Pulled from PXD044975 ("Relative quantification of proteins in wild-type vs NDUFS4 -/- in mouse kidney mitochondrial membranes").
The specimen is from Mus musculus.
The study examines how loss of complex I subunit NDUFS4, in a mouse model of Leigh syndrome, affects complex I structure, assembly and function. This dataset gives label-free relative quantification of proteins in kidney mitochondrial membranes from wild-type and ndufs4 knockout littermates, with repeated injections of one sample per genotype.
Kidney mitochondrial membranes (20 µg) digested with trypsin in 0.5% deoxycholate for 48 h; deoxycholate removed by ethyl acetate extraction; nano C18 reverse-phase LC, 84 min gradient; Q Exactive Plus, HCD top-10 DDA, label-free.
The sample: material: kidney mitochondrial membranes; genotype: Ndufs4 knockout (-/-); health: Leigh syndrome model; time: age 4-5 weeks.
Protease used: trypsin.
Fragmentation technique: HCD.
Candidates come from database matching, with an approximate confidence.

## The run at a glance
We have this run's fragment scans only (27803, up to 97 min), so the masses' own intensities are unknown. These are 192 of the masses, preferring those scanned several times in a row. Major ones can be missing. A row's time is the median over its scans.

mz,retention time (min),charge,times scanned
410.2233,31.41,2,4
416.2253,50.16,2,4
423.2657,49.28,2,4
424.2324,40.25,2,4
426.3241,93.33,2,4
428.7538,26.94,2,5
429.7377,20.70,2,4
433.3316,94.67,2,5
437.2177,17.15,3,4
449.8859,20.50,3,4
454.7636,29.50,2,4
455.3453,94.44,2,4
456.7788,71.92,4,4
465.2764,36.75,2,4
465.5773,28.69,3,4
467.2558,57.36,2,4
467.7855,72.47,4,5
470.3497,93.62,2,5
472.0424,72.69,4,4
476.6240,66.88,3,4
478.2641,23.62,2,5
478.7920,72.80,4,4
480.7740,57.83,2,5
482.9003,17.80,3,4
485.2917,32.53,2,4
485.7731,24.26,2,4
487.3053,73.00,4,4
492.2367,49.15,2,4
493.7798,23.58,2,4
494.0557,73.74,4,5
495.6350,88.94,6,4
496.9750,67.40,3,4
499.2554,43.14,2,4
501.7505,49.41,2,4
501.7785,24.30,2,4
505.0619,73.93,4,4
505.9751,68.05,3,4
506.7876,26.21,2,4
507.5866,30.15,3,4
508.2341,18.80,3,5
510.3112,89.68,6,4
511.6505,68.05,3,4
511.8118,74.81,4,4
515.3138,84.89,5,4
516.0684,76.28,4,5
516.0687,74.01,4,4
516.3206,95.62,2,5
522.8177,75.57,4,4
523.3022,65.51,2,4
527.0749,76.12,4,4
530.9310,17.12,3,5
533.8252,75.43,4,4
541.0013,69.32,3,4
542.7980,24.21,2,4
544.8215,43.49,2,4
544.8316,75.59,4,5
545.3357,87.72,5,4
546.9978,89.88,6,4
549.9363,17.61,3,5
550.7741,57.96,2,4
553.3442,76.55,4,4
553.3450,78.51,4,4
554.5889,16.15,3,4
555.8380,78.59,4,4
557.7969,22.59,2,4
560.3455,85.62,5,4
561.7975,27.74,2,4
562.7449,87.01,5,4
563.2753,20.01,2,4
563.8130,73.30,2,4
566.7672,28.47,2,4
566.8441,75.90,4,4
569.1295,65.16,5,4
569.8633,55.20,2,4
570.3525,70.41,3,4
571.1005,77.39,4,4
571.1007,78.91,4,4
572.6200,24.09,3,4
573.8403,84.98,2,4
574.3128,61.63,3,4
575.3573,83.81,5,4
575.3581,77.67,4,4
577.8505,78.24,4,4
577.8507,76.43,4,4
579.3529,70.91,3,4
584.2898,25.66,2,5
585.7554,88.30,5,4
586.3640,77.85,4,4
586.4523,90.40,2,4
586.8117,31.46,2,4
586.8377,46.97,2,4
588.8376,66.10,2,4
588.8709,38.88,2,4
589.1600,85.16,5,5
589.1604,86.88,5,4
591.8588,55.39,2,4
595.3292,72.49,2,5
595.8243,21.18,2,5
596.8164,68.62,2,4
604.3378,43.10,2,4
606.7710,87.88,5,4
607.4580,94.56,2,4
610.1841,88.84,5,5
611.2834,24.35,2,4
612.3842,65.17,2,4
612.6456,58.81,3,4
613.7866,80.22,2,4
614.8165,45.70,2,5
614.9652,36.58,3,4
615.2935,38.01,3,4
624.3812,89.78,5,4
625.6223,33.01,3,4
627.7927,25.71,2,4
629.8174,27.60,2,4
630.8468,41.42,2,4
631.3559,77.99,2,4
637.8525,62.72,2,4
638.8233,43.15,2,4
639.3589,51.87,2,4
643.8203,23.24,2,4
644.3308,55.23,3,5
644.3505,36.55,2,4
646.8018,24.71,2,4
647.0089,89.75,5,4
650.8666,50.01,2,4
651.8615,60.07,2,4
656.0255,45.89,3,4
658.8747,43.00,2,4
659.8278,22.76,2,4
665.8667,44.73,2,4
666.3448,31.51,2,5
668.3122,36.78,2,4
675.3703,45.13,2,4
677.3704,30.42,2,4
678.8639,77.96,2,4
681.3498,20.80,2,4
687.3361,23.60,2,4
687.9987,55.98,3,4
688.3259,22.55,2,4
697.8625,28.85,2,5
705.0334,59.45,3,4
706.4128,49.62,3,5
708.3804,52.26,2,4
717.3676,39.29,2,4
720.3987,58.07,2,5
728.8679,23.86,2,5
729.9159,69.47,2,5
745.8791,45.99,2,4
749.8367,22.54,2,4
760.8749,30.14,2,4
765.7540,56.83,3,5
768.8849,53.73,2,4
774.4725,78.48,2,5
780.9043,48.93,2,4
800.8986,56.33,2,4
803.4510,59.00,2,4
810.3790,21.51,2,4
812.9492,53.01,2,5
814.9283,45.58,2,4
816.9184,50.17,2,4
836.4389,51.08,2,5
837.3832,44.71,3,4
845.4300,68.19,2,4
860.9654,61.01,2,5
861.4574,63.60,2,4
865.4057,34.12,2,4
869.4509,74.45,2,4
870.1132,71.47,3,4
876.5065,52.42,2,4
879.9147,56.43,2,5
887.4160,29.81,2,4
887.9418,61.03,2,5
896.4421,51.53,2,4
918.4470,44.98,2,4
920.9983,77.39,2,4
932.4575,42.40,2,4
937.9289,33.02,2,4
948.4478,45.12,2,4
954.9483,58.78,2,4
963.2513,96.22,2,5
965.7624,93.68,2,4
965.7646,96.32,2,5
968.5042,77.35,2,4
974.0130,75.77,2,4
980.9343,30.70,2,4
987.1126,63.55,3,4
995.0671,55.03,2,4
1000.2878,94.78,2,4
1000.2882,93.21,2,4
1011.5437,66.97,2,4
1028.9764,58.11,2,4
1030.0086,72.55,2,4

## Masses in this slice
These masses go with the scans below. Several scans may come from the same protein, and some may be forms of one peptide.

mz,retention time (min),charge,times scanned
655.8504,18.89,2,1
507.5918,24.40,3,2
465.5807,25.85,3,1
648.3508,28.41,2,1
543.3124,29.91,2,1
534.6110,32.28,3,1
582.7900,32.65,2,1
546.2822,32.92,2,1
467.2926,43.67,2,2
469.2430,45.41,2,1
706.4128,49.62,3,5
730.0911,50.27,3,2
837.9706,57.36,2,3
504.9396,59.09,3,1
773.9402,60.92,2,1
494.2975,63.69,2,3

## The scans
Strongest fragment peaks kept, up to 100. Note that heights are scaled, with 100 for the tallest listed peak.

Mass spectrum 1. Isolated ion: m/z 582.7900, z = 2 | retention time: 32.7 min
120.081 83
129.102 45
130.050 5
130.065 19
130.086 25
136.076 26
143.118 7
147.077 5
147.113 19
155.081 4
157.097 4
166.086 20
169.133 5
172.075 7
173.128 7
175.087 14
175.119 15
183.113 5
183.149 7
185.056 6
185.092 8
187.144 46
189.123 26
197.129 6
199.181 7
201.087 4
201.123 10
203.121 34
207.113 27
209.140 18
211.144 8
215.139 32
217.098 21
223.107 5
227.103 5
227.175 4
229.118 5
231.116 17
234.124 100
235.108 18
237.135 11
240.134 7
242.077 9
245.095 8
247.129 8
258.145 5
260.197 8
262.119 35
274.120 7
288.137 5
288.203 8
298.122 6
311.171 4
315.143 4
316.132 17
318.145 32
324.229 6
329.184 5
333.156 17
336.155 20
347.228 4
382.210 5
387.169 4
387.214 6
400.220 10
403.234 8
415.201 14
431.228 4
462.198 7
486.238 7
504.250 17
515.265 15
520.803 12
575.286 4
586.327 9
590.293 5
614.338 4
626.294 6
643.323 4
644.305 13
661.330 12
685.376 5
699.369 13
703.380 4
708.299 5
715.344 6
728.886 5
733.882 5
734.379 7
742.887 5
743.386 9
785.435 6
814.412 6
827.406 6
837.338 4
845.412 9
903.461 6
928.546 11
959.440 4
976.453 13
Ion assignments: 120.08 = Imm-F; 189.12 = y2; 234.12 = a2; 245.10 = b2-NH3; 262.12 = b2; 311.17 = int. AEK-H2O; 315.14 = b3-H2O; 316.13 = b3-NH3; 329.18 = int. AEK; 333.16 = b3; 387.17 = int. APSM; 400.22 = int. AEKA; 415.20 = int. PSMV; 462.20 = b4; 486.24 = y5-H2O; 504.25 = y5; 575.29 = y6; 590.29 = b5; 643.32 = b6-H2O; 644.31 = b6-NH3; 661.33 = b6; 685.38 = y7-H2O; 703.38 = y7; 814.41 = y8-H2O; 827.41 = b8-H2O; 845.41 = b8; 903.46 = y9; 976.45 = b9
Proposed sequence: NFAEKAPSMVA - near certain
Source protein: ATP synthase F(0) complex subunit g, mitochondrial (Atp5mg, Q9CPQ8)

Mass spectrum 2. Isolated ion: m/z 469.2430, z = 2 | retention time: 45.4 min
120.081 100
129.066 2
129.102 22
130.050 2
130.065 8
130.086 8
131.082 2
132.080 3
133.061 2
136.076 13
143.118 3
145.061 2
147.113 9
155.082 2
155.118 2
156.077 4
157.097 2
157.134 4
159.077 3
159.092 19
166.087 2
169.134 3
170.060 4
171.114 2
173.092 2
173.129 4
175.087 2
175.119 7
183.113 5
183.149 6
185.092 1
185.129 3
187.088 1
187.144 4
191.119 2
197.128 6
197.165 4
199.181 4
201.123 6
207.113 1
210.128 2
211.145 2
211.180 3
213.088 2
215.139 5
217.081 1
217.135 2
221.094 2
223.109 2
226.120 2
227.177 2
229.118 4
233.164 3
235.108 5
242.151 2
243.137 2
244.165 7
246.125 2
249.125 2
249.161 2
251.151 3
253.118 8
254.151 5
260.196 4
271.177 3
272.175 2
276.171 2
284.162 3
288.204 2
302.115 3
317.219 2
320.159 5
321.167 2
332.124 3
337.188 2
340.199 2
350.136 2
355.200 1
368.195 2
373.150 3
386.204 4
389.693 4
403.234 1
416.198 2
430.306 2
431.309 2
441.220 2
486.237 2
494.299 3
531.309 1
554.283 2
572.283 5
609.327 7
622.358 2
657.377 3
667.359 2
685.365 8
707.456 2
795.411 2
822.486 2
Ion assignments: 120.08 = Imm-F; 159.09 = Imm-W; 183.11 = b2-NH3; 185.09 = b4-NH3²⁺; 235.11 = y2-H2O; 253.12 = y2; 254.15 = b3-NH3; 271.18 = b3; 368.20 = b4-H2O; 373.15 = int. ADW; 386.20 = b4; 486.24 = int. ADWL; 572.28 = b5; 657.38 = a6; 667.36 = b6-H2O; 685.37 = b6
Proposed sequence: KAADWLFS - toss-up
Source protein: Sarcosine dehydrogenase, mitochondrial (Sardh, Q99LB7), if the peptide is right

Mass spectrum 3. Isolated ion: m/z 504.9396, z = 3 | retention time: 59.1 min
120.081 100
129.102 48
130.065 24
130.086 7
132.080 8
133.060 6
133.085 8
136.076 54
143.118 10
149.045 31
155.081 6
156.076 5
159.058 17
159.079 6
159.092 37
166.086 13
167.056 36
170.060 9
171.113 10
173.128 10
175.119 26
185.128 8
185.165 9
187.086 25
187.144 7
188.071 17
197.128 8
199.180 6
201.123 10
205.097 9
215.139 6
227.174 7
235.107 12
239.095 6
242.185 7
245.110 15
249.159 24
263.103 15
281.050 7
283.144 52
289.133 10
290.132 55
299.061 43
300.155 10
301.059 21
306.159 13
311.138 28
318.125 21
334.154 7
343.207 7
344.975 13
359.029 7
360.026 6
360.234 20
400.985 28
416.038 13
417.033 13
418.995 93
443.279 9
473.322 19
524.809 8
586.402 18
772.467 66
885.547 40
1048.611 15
Ion assignments: 120.08 = Imm-F; 136.08 = Imm-Y; 159.09 = Imm-W; 175.12 = y1; 290.13 = a2; 300.16 = int. IGE; 318.13 = b2; 343.21 = y3-NH3; 360.23 = y3; 443.28 = y8²⁺; 473.32 = y4; 524.81 = y9²⁺; 586.40 = y5; 772.47 = y7; 885.55 = y8; 1048.61 = y9
Proposed sequence: MWFYIGEIIGKR - near certain
Source protein: ATP synthase F(0) complex subunit g, mitochondrial (Atp5mg, Q9CPQ8)

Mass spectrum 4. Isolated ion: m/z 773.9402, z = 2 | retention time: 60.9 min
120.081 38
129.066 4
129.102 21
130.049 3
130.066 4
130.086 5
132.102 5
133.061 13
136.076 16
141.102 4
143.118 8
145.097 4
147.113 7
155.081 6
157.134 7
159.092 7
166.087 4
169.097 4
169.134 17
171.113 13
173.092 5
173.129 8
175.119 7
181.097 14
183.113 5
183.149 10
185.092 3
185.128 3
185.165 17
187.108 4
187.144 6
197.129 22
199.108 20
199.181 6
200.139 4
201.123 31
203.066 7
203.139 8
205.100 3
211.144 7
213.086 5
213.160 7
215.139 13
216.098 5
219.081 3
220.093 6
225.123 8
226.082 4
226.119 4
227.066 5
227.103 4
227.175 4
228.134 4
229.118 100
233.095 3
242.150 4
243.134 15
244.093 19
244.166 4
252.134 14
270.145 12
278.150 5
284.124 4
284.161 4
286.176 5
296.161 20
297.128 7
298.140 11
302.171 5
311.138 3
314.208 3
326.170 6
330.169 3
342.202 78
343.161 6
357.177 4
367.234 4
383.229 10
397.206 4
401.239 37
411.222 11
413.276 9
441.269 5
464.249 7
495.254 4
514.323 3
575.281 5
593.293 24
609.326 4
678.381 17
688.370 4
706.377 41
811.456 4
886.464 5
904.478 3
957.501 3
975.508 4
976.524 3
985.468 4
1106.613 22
Ion assignments: 132.10 = y1; 185.13 = y2-H2O; 201.12 = a2; 203.14 = y2; 229.12 = b2; 252.13 = int. TPA-H2O; 270.15 = int. TPA; 278.15 = int. PPT-H2O; 286.18 = y3-H2O; 296.16 = int. PPT; 298.14 = int. PAE; 314.21 = a3; 342.20 = b3; 383.23 = y4-H2O; 401.24 = y4; 411.22 = int. PAEI; 413.28 = a4; 441.27 = b4; 464.25 = int. PPTPA; 514.32 = y5; 593.29 = int. PPTPAE; 609.33 = int. PTPAEI; 811.46 = y8; 1106.61 = y11
Proposed sequence: VELVPPTPAEIPTAI - near certain
Source protein: ATP synthase F(0) complex subunit g, mitochondrial (Atp5mg, Q9CPQ8)

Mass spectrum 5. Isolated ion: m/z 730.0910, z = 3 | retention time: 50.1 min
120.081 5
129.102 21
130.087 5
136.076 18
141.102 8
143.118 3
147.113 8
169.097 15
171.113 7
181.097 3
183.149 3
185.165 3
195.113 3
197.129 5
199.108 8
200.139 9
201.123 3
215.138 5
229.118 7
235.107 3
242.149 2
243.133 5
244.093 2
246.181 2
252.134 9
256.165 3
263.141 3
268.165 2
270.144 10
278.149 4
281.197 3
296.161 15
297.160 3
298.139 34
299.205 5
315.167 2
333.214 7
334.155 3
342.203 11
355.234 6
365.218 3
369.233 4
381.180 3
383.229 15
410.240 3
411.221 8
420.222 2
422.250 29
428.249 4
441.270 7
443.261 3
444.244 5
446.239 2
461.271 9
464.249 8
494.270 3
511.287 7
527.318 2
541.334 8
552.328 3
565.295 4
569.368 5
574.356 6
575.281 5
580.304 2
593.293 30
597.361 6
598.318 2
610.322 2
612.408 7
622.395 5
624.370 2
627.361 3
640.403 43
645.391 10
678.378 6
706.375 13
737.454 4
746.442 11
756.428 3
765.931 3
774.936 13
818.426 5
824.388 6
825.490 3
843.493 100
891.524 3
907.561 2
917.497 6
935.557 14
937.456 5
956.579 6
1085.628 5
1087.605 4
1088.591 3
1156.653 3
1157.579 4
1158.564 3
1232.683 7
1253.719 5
Ion assignments: 129.10 = y1-H2O; 130.09 = y1-NH3; 141.10 = b3-H2O²⁺; 147.11 = y1; 169.10 = int. PA; 171.11 = int. PT-CO; 181.10 = int. PT-H2O; 195.11 = int. PP; 197.13 = int. VP; 199.11 = int. PT; 200.14 = b2; 201.12 = int. VE-CO; 215.14 = int. EL-CO; 229.12 = int. VE; 242.15 = int. IQ; 243.13 = int. EL; 246.18 = y2; 252.13 = int. TPA-H2O; 270.14 = int. TPA; 278.15 = int. PPT-H2O; 281.20 = b3-H2O; 296.16 = int. PPT; 298.14 = int. PAE; 299.21 = b3; 315.17 = int. QSV; 333.21 = y3; 342.20 = int. VEL; 369.23 = b7²⁺; 383.23 = int. IPTA; 410.24 = b4-H2O; 411.22 = b4-NH3; 422.25 = y8²⁺; 428.25 = b4; 441.27 = int. VELV; 443.26 = y4-H2O; 444.24 = y4-NH3; 461.27 = y4; 464.25 = int. PPTPA; 511.29 = int. PTAIQ; 541.33 = b5; 552.33 = b11²⁺; 574.36 = y5; 593.29 = int. PPTPAE; 598.32 = int. PTAIQS; 612.41 = a6; 622.40 = b6-H2O; 627.36 = y12²⁺; 640.40 = b6; 645.39 = y6; 737.45 = b7; 746.44 = y7; 765.93 = y15-H2O²⁺; 774.94 = y15²⁺; 825.49 = y8-H2O; 843.49 = y8; 907.56 = a9; 935.56 = b9; 956.58 = y9; 1085.63 = y10; 1156.65 = y11; 1232.68 = b12; 1253.72 = y12
Proposed sequence: AKVELVPPTPAEIPTAIQSVK - near certain
Source protein: ATP synthase F(0) complex subunit g, mitochondrial (Atp5mg, Q9CPQ8)

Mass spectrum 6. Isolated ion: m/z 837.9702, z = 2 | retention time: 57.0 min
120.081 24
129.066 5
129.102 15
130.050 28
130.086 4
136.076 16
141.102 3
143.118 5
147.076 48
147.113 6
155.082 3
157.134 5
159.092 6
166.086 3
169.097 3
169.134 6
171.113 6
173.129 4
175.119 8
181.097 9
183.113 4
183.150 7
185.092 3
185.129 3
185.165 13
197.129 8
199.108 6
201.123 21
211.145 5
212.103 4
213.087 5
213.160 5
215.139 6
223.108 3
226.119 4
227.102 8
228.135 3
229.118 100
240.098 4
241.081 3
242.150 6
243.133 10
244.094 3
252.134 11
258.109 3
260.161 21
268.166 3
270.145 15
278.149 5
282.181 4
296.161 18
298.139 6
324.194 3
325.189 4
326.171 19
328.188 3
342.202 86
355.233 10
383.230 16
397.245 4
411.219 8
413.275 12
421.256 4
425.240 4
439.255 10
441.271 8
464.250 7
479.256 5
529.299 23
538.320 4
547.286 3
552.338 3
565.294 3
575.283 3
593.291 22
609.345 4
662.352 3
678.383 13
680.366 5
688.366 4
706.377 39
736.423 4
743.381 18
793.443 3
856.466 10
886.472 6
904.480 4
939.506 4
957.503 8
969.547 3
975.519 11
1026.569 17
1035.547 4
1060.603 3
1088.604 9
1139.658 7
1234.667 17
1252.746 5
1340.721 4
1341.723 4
Relative to scan 4, the neutral mass is about 128.06 Da heavier. The peaks in common include scan 4's b2, b3 and b4. Moved by the same mass: scan 4's y1 to 260.16 (y2 here), y4 to 529.30 (y5 here), y8 to 939.51 (y9 here), y11 to 1234.67 (y12 here).
Ion assignments: 129.07 = y1-H2O; 130.05 = y1-NH3; 147.08 = y1; 201.12 = a2; 229.12 = b2; 242.15 = y2-H2O; 243.13 = y2-NH3; 252.13 = int. TPA-H2O; 260.16 = y2; 270.15 = int. TPA; 278.15 = int. PPT-H2O; 296.16 = int. PPT; 298.14 = int. PAE; 324.19 = b3-H2O; 342.20 = b3; 383.23 = int. IPTA; 413.28 = a4; 439.26 = int. ELVP; 441.27 = b4; 464.25 = int. PPTPA; 529.30 = y5; 538.32 = b5; 593.29 = int. PPTPAE; 736.42 = b7; 939.51 = y9; 1234.67 = y12
Proposed sequence: VELVPPTPAEIPTAIQ - near certain
Source protein: ATP synthase F(0) complex subunit g, mitochondrial (Atp5mg, Q9CPQ8)

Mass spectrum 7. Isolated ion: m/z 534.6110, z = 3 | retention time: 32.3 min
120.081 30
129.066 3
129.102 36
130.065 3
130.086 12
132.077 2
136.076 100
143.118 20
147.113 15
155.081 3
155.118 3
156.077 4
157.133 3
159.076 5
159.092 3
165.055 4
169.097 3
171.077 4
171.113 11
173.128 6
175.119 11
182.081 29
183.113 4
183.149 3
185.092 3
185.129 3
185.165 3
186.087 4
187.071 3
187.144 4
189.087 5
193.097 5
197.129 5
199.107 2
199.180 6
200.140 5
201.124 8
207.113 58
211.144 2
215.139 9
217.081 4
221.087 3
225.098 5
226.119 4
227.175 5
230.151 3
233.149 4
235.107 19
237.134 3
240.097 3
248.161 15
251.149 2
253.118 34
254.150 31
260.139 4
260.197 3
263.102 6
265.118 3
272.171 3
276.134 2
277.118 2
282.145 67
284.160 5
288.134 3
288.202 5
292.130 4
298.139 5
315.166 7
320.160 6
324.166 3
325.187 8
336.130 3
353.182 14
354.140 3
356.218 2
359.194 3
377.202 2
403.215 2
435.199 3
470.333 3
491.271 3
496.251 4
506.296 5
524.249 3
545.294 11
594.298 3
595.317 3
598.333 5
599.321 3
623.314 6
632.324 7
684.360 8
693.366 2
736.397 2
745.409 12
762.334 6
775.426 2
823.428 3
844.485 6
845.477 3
Ion assignments: 129.10 = y1-H2O; 130.09 = y1-NH3; 136.08 = Imm-Y; 147.11 = y1; 207.11 = a2; 230.15 = y2-H2O; 235.11 = b2; 248.16 = y2; 292.13 = b3; 298.14 = int. PAE; 324.17 = int. SHV; 336.13 = int. ESH-H2O; 354.14 = int. ESH; 359.19 = y3-H2O; 377.20 = y3; 491.27 = y9²⁺; 545.29 = y5; 632.32 = y6; 684.36 = y13²⁺; 745.41 = y7; 844.49 = y8
Proposed sequence: AYGIESHVLSPAETK - near certain
Source protein: Sarcosine dehydrogenase, mitochondrial (Sardh, Q99LB7)

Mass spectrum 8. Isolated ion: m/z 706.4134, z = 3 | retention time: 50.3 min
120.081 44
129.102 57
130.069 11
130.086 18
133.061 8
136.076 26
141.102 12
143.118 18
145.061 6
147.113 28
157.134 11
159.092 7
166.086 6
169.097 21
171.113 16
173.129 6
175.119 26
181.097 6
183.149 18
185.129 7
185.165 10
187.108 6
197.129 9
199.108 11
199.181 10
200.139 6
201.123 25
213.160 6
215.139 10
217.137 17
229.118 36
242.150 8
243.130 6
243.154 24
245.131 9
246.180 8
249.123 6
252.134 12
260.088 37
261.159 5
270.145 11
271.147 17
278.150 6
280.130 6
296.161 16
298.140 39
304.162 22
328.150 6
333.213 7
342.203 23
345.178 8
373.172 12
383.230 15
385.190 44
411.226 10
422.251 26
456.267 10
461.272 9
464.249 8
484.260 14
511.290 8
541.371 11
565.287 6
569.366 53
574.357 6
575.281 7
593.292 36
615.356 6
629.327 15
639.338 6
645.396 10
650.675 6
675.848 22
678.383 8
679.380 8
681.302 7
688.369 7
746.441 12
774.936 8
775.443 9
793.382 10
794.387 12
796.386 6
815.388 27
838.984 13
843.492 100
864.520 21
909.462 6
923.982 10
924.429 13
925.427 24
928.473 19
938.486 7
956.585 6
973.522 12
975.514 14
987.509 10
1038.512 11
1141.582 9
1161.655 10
Compared with scan 5, this peptide measures about 71.03 Da lighter. The peaks in common include that scan's y4, y5, y6, y7, y8, y8²⁺, y9 and y15²⁺. Moved by the same mass: scan 5's b6 to 569.37 (b5 here), b9 to 864.52 (b8 here), b12 to 1161.66 (b11 here).
Ion assignments: 129.10 = y1-H2O; 130.09 = y1-NH3; 147.11 = y1; 246.18 = y2; 252.13 = int. TPA-H2O; 270.15 = int. TPA; 278.15 = int. PPT-H2O; 280.13 = int. PAE-H2O; 296.16 = int. PPT; 298.14 = int. PAE; 333.21 = y3; 342.20 = int. VEL; 383.23 = int. IPTA; 411.23 = int. PAEI; 422.25 = y8²⁺; 461.27 = y4; 464.25 = int. PPTPA; 511.29 = int. PTAIQ; 541.37 = a5; 569.37 = b5; 574.36 = y5; 593.29 = int. PPTPAE; 645.40 = y6; 746.44 = y7; 774.94 = y15²⁺; 775.44 = y15²⁺ 13C; 843.49 = y8; 864.52 = b8; 956.59 = y9; 1161.66 = b11
Proposed sequence: KVELVPPTPAEIPTAIQSVK - near certain
Source protein: ATP synthase F(0) complex subunit g, mitochondrial (Atp5mg, Q9CPQ8)

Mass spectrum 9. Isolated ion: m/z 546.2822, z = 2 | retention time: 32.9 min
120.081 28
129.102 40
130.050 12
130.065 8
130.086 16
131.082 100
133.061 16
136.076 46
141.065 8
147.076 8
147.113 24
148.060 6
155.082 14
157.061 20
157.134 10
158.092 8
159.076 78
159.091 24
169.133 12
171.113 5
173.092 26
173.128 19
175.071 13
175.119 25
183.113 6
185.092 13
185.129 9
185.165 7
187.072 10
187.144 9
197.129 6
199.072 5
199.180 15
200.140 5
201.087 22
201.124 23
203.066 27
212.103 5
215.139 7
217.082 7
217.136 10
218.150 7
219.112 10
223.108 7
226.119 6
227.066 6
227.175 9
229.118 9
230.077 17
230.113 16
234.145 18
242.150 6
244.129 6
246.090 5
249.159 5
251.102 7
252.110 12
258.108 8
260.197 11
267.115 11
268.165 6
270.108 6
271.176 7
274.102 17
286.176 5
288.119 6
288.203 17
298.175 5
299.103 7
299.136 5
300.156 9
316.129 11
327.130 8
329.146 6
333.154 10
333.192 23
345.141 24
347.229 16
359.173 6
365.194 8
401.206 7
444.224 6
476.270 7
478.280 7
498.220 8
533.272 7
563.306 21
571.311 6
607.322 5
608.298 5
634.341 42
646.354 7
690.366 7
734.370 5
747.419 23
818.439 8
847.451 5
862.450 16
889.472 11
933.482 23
Ion assignments: 129.10 = y1-H2O; 130.09 = y1-NH3; 131.08 = a2; 141.07 = b2-H2O; 147.11 = y1; 159.08 = b2; 212.10 = b3-H2O; 230.11 = b3; 234.15 = y2; 258.11 = int. AAD; 270.11 = int. ASE-H2O; 288.12 = int. ASE; 300.16 = int. ADI; 327.13 = b4-H2O; 345.14 = b4; 347.23 = y3; 401.21 = int. IASE; 476.27 = y4; 563.31 = y5; 634.34 = y6; 747.42 = y7; 862.45 = y8; 933.48 = y9
Proposed sequence: SAADIASELSK - near certain
Source protein: Dimethylaniline monooxygenase [N-oxide-forming] 2 (Fmo2, Q8K2I3)

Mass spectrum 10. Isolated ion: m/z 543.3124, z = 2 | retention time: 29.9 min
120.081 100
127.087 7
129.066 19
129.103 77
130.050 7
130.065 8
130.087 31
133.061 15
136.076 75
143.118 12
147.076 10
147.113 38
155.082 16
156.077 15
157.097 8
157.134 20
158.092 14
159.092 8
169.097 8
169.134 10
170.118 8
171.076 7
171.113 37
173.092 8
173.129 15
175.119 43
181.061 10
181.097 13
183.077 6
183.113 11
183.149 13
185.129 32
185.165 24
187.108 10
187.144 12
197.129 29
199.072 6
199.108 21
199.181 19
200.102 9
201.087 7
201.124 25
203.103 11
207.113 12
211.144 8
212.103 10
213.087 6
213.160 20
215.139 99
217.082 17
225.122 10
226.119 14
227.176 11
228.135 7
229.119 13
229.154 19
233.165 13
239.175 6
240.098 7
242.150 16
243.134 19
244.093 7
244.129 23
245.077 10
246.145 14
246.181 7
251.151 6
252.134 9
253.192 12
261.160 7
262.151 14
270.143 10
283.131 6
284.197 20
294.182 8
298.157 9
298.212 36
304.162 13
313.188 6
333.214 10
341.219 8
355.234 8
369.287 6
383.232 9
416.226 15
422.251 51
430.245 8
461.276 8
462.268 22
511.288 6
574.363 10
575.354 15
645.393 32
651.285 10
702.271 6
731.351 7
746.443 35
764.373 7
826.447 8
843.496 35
Relative to scan 8, the neutral mass is about 1031.61 Da lighter. Recurring here: scan 8's y2, y3, y4, y5, y6, y7, y8 and y8²⁺.
Ion assignments: 129.10 = y1-H2O; 130.09 = y1-NH3; 147.11 = y1; 215.14 = a2; 225.12 = b2-H2O; 229.15 = y2-NH3; 243.13 = b2; 246.18 = y2; 313.19 = int. AIQ; 333.21 = y3; 383.23 = int. IPTA; 422.25 = y8²⁺; 461.28 = y4; 511.29 = int. PTAIQ; 574.36 = y5; 645.39 = y6; 746.44 = y7; 843.50 = y8
Proposed sequence: EIPTAIQSVK - near certain
Source protein: ATP synthase F(0) complex subunit g, mitochondrial (Atp5mg, Q9CPQ8)

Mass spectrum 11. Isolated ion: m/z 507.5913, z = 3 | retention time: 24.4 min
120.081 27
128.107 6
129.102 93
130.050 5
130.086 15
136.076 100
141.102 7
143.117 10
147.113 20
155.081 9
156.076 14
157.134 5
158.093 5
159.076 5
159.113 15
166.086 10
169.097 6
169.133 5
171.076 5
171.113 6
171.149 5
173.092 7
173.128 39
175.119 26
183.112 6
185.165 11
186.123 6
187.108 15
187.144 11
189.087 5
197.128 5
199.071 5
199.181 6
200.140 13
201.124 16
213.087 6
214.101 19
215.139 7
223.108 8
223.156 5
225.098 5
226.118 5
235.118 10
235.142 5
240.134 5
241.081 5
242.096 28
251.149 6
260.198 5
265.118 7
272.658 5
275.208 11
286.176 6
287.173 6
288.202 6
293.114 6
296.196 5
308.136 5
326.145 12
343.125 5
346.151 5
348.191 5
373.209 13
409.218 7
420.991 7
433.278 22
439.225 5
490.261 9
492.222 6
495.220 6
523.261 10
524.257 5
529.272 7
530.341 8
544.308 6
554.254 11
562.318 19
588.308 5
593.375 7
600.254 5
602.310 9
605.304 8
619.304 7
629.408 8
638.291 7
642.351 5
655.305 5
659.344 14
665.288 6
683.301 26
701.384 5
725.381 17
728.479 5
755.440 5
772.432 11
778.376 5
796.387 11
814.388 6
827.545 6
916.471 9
Ion assignments: 129.10 = y1-H2O; 130.09 = y1-NH3; 136.08 = Imm-Y; 147.11 = y1; 171.08 = b2-H2O; 189.09 = b2; 272.66 = y5-H2O²⁺; 275.21 = y2; 287.17 = int. SAK; 308.14 = b3-H2O; 326.15 = b3; 433.28 = y4; 439.23 = b4; 495.22 = int. HIDE; 544.31 = y5-H2O; 554.25 = b5; 562.32 = y5; 655.31 = a6; 665.29 = b6-H2O; 683.30 = b6; 725.38 = y6; 778.38 = b7-H2O; 796.39 = b7
Proposed sequence: TSHIDELYESAKK - near certain
Source protein: Glutaminase kidney isoform, mitochondrial (Gls, D3Z7P3)

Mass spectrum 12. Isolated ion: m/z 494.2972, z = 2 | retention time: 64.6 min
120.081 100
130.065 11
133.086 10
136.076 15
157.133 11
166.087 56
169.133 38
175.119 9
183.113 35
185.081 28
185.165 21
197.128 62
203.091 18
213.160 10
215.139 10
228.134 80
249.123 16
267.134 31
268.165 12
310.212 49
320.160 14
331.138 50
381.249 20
Ion assignments: 120.08 = Imm-F; 166.09 = y1; 169.13 = int. VP-CO; 185.17 = a2; 197.13 = int. VP; 213.16 = b2; 228.13 = int. VQ; 249.12 = y2-H2O; 267.13 = y2; 310.21 = b3; 320.16 = y3-H2O
Proposed sequence: LVPLVQATF - near certain
Source protein: Ankyrin-1 (Ank1, Q02357)

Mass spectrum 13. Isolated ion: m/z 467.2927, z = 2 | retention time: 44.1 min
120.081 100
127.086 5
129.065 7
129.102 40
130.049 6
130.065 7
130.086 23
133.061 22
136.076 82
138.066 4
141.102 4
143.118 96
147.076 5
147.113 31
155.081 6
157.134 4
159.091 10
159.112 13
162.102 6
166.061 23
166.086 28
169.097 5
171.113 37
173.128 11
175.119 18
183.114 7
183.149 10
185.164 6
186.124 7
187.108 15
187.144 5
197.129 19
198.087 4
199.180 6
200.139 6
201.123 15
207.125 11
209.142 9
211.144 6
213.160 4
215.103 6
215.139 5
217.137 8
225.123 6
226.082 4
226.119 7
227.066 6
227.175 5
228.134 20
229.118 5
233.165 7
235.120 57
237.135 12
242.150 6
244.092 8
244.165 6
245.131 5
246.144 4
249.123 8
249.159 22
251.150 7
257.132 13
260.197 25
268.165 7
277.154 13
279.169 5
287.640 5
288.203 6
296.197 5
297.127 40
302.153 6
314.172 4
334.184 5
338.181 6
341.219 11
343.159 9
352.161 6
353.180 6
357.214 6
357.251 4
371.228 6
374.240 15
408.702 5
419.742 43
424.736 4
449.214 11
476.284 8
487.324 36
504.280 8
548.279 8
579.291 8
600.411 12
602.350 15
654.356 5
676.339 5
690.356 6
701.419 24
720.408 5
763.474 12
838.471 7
Ion assignments: 129.10 = y1-H2O; 130.09 = y1-NH3; 136.08 = Imm-Y; 143.12 = a2; 147.11 = y1; 171.11 = b2; 244.17 = y4²⁺; 260.20 = y2; 341.22 = int. IIN; 357.21 = y3-NH3; 374.24 = y3; 487.32 = y4; 504.28 = int. YIIN; 600.41 = y5; 763.47 = y6
Proposed sequence: GIYIINLK - near certain
Source protein: Small ribosomal subunit protein uS2 (Rpsa, P14206)

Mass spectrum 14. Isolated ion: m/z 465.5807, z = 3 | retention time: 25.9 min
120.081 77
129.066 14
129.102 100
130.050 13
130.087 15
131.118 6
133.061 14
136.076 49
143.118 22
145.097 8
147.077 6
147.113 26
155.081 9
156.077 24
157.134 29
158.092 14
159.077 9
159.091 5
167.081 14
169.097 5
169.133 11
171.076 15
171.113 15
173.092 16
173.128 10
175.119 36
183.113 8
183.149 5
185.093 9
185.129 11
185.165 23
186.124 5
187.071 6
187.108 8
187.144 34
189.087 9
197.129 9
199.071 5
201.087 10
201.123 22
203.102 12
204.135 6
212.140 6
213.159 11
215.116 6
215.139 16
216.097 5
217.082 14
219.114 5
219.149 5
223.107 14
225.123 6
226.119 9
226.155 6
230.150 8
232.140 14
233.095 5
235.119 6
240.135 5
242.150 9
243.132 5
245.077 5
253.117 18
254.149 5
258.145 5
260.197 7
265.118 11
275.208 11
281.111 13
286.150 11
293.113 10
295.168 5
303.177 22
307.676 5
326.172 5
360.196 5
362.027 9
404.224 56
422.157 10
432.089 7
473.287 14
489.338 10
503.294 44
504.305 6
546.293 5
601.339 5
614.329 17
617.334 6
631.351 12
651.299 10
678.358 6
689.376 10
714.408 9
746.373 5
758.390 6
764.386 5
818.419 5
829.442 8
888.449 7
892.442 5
Ion assignments: 136.08 = Imm-Y; 158.09 = y1-NH3; 175.12 = y1; 212.14 = b2-H2O; 215.12 = y2-NH3; 230.15 = b2; 232.14 = y2; 253.12 = b4-NH3²⁺; 286.15 = y3-NH3; 303.18 = y3; 404.22 = y4; 422.16 = int. YEE; 503.29 = y5; 614.33 = y6-NH3; 631.35 = y6; 651.30 = b5; 746.37 = b6-H2O; 764.39 = b6; 892.44 = b7
Proposed sequence: TKYEELQVTAGR - near certain
Source protein: Keratin, type II cytoskeletal 6A (KRT6A, P02538, Homo sapiens) (or a close relative), a common contaminant

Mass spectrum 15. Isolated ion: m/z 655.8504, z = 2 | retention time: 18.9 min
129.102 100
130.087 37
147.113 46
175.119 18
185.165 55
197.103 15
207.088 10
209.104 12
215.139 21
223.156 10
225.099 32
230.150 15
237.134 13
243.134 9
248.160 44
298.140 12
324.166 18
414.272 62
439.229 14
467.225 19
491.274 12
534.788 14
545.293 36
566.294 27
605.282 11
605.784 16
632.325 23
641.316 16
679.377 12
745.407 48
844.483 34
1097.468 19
Relative to scan 7, the neutral mass is about 291.12 Da lighter. The peaks in common include scan 7's y1, y2, y5, y6, y7, y8 and y9²⁺.
Ion assignments: 129.10 = y1-H2O; 130.09 = y1-NH3; 147.11 = y1; 197.10 = int. SH-CO; 207.09 = int. SH-H2O; 215.14 = a2; 225.10 = int. SH; 230.15 = y2-H2O; 237.13 = int. HV; 243.13 = b2; 248.16 = y2; 298.14 = int. PAE; 324.17 = int. SHV; 439.23 = a4; 467.23 = b4; 491.27 = y9²⁺; 534.79 = y10²⁺; 545.29 = y5; 566.29 = b5; 632.33 = y6; 679.38 = b6; 745.41 = y7; 844.48 = y8
Proposed sequence: IESHVLSPAETK - near certain
Source protein: Sarcosine dehydrogenase, mitochondrial (Sardh, Q99LB7)

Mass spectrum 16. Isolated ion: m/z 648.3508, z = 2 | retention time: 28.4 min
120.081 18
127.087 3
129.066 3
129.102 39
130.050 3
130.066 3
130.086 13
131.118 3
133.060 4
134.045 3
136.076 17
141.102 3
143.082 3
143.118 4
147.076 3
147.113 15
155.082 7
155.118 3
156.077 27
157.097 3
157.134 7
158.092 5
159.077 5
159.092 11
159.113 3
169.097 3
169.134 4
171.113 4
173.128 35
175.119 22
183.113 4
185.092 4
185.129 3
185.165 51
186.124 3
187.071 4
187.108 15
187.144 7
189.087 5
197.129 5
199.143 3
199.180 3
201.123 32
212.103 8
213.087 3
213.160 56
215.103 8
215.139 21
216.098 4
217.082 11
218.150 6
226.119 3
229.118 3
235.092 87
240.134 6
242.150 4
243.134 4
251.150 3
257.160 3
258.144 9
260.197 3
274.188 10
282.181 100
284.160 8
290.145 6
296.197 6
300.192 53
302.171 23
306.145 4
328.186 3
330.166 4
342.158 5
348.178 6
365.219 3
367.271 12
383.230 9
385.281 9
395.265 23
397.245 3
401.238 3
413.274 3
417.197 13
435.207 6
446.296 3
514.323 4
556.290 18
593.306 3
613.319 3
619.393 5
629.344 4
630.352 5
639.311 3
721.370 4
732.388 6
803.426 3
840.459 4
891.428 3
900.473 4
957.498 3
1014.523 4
Ion assignments: 129.10 = y1-H2O; 130.09 = y1-NH3; 147.11 = y1; 157.13 = a2; 185.13 = b2; 201.12 = y2-NH3; 212.10 = int. PGG; 216.10 = int. GGT; 218.15 = y2; 226.12 = int. GPA; 282.18 = b3; 556.29 = y13²⁺; 732.39 = y8; 803.43 = y9; 900.47 = y10; 957.50 = y11; 1014.52 = y12
Proposed sequence: ALPGGPAGGTGELAK - near certain
Source protein: Endonuclease G, mitochondrial (Endog, O08600)

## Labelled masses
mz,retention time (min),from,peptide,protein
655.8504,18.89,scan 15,IESHVLSPAETK,Sardh
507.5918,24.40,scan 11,TSHIDELYESAKK,Gls
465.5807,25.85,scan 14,TKYEELQVTAGR,"KRT6A of Homo sapiens (or a close relative), a contaminant"
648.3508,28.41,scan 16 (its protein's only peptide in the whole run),ALPGGPAGGTGELAK,Endog (rests on one peptide)
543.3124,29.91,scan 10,EIPTAIQSVK,Atp5mg
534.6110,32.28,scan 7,AYGIESHVLSPAETK,Sardh
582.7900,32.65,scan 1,NFAEKAPSMVA,Atp5mg
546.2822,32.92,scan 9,SAADIASELSK,Fmo2
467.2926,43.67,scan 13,GIYIINLK,Rpsa
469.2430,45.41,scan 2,KAADWLFS (only a guess),"Sardh, if the peptide is right"
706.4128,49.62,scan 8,KVELVPPTPAEIPTAIQSVK,Atp5mg
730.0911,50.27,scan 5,AKVELVPPTPAEIPTAIQSVK,Atp5mg
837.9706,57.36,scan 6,VELVPPTPAEIPTAIQ,Atp5mg
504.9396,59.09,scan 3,MWFYIGEIIGKR,Atp5mg
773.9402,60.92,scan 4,VELVPPTPAEIPTAI,Atp5mg
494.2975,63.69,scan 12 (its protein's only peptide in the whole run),LVPLVQATF,Ank1 (rests on one peptide)

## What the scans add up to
- Scans 1, 3, 4, 5, 6, 8 and 10: 7 peptides of ATP synthase F(0) complex subunit g, mitochondrial (Atp5mg, Q9CPQ8). These scans cover residues 7-17, 34-54 and 85-96 of its 103 residues.
- Scans 7 and 15: 2 peptides of Sarcosine dehydrogenase, mitochondrial (Sardh, Q99LB7). These scans cover residues 175-189 of its 919 residues. Scan 2 may belong here too.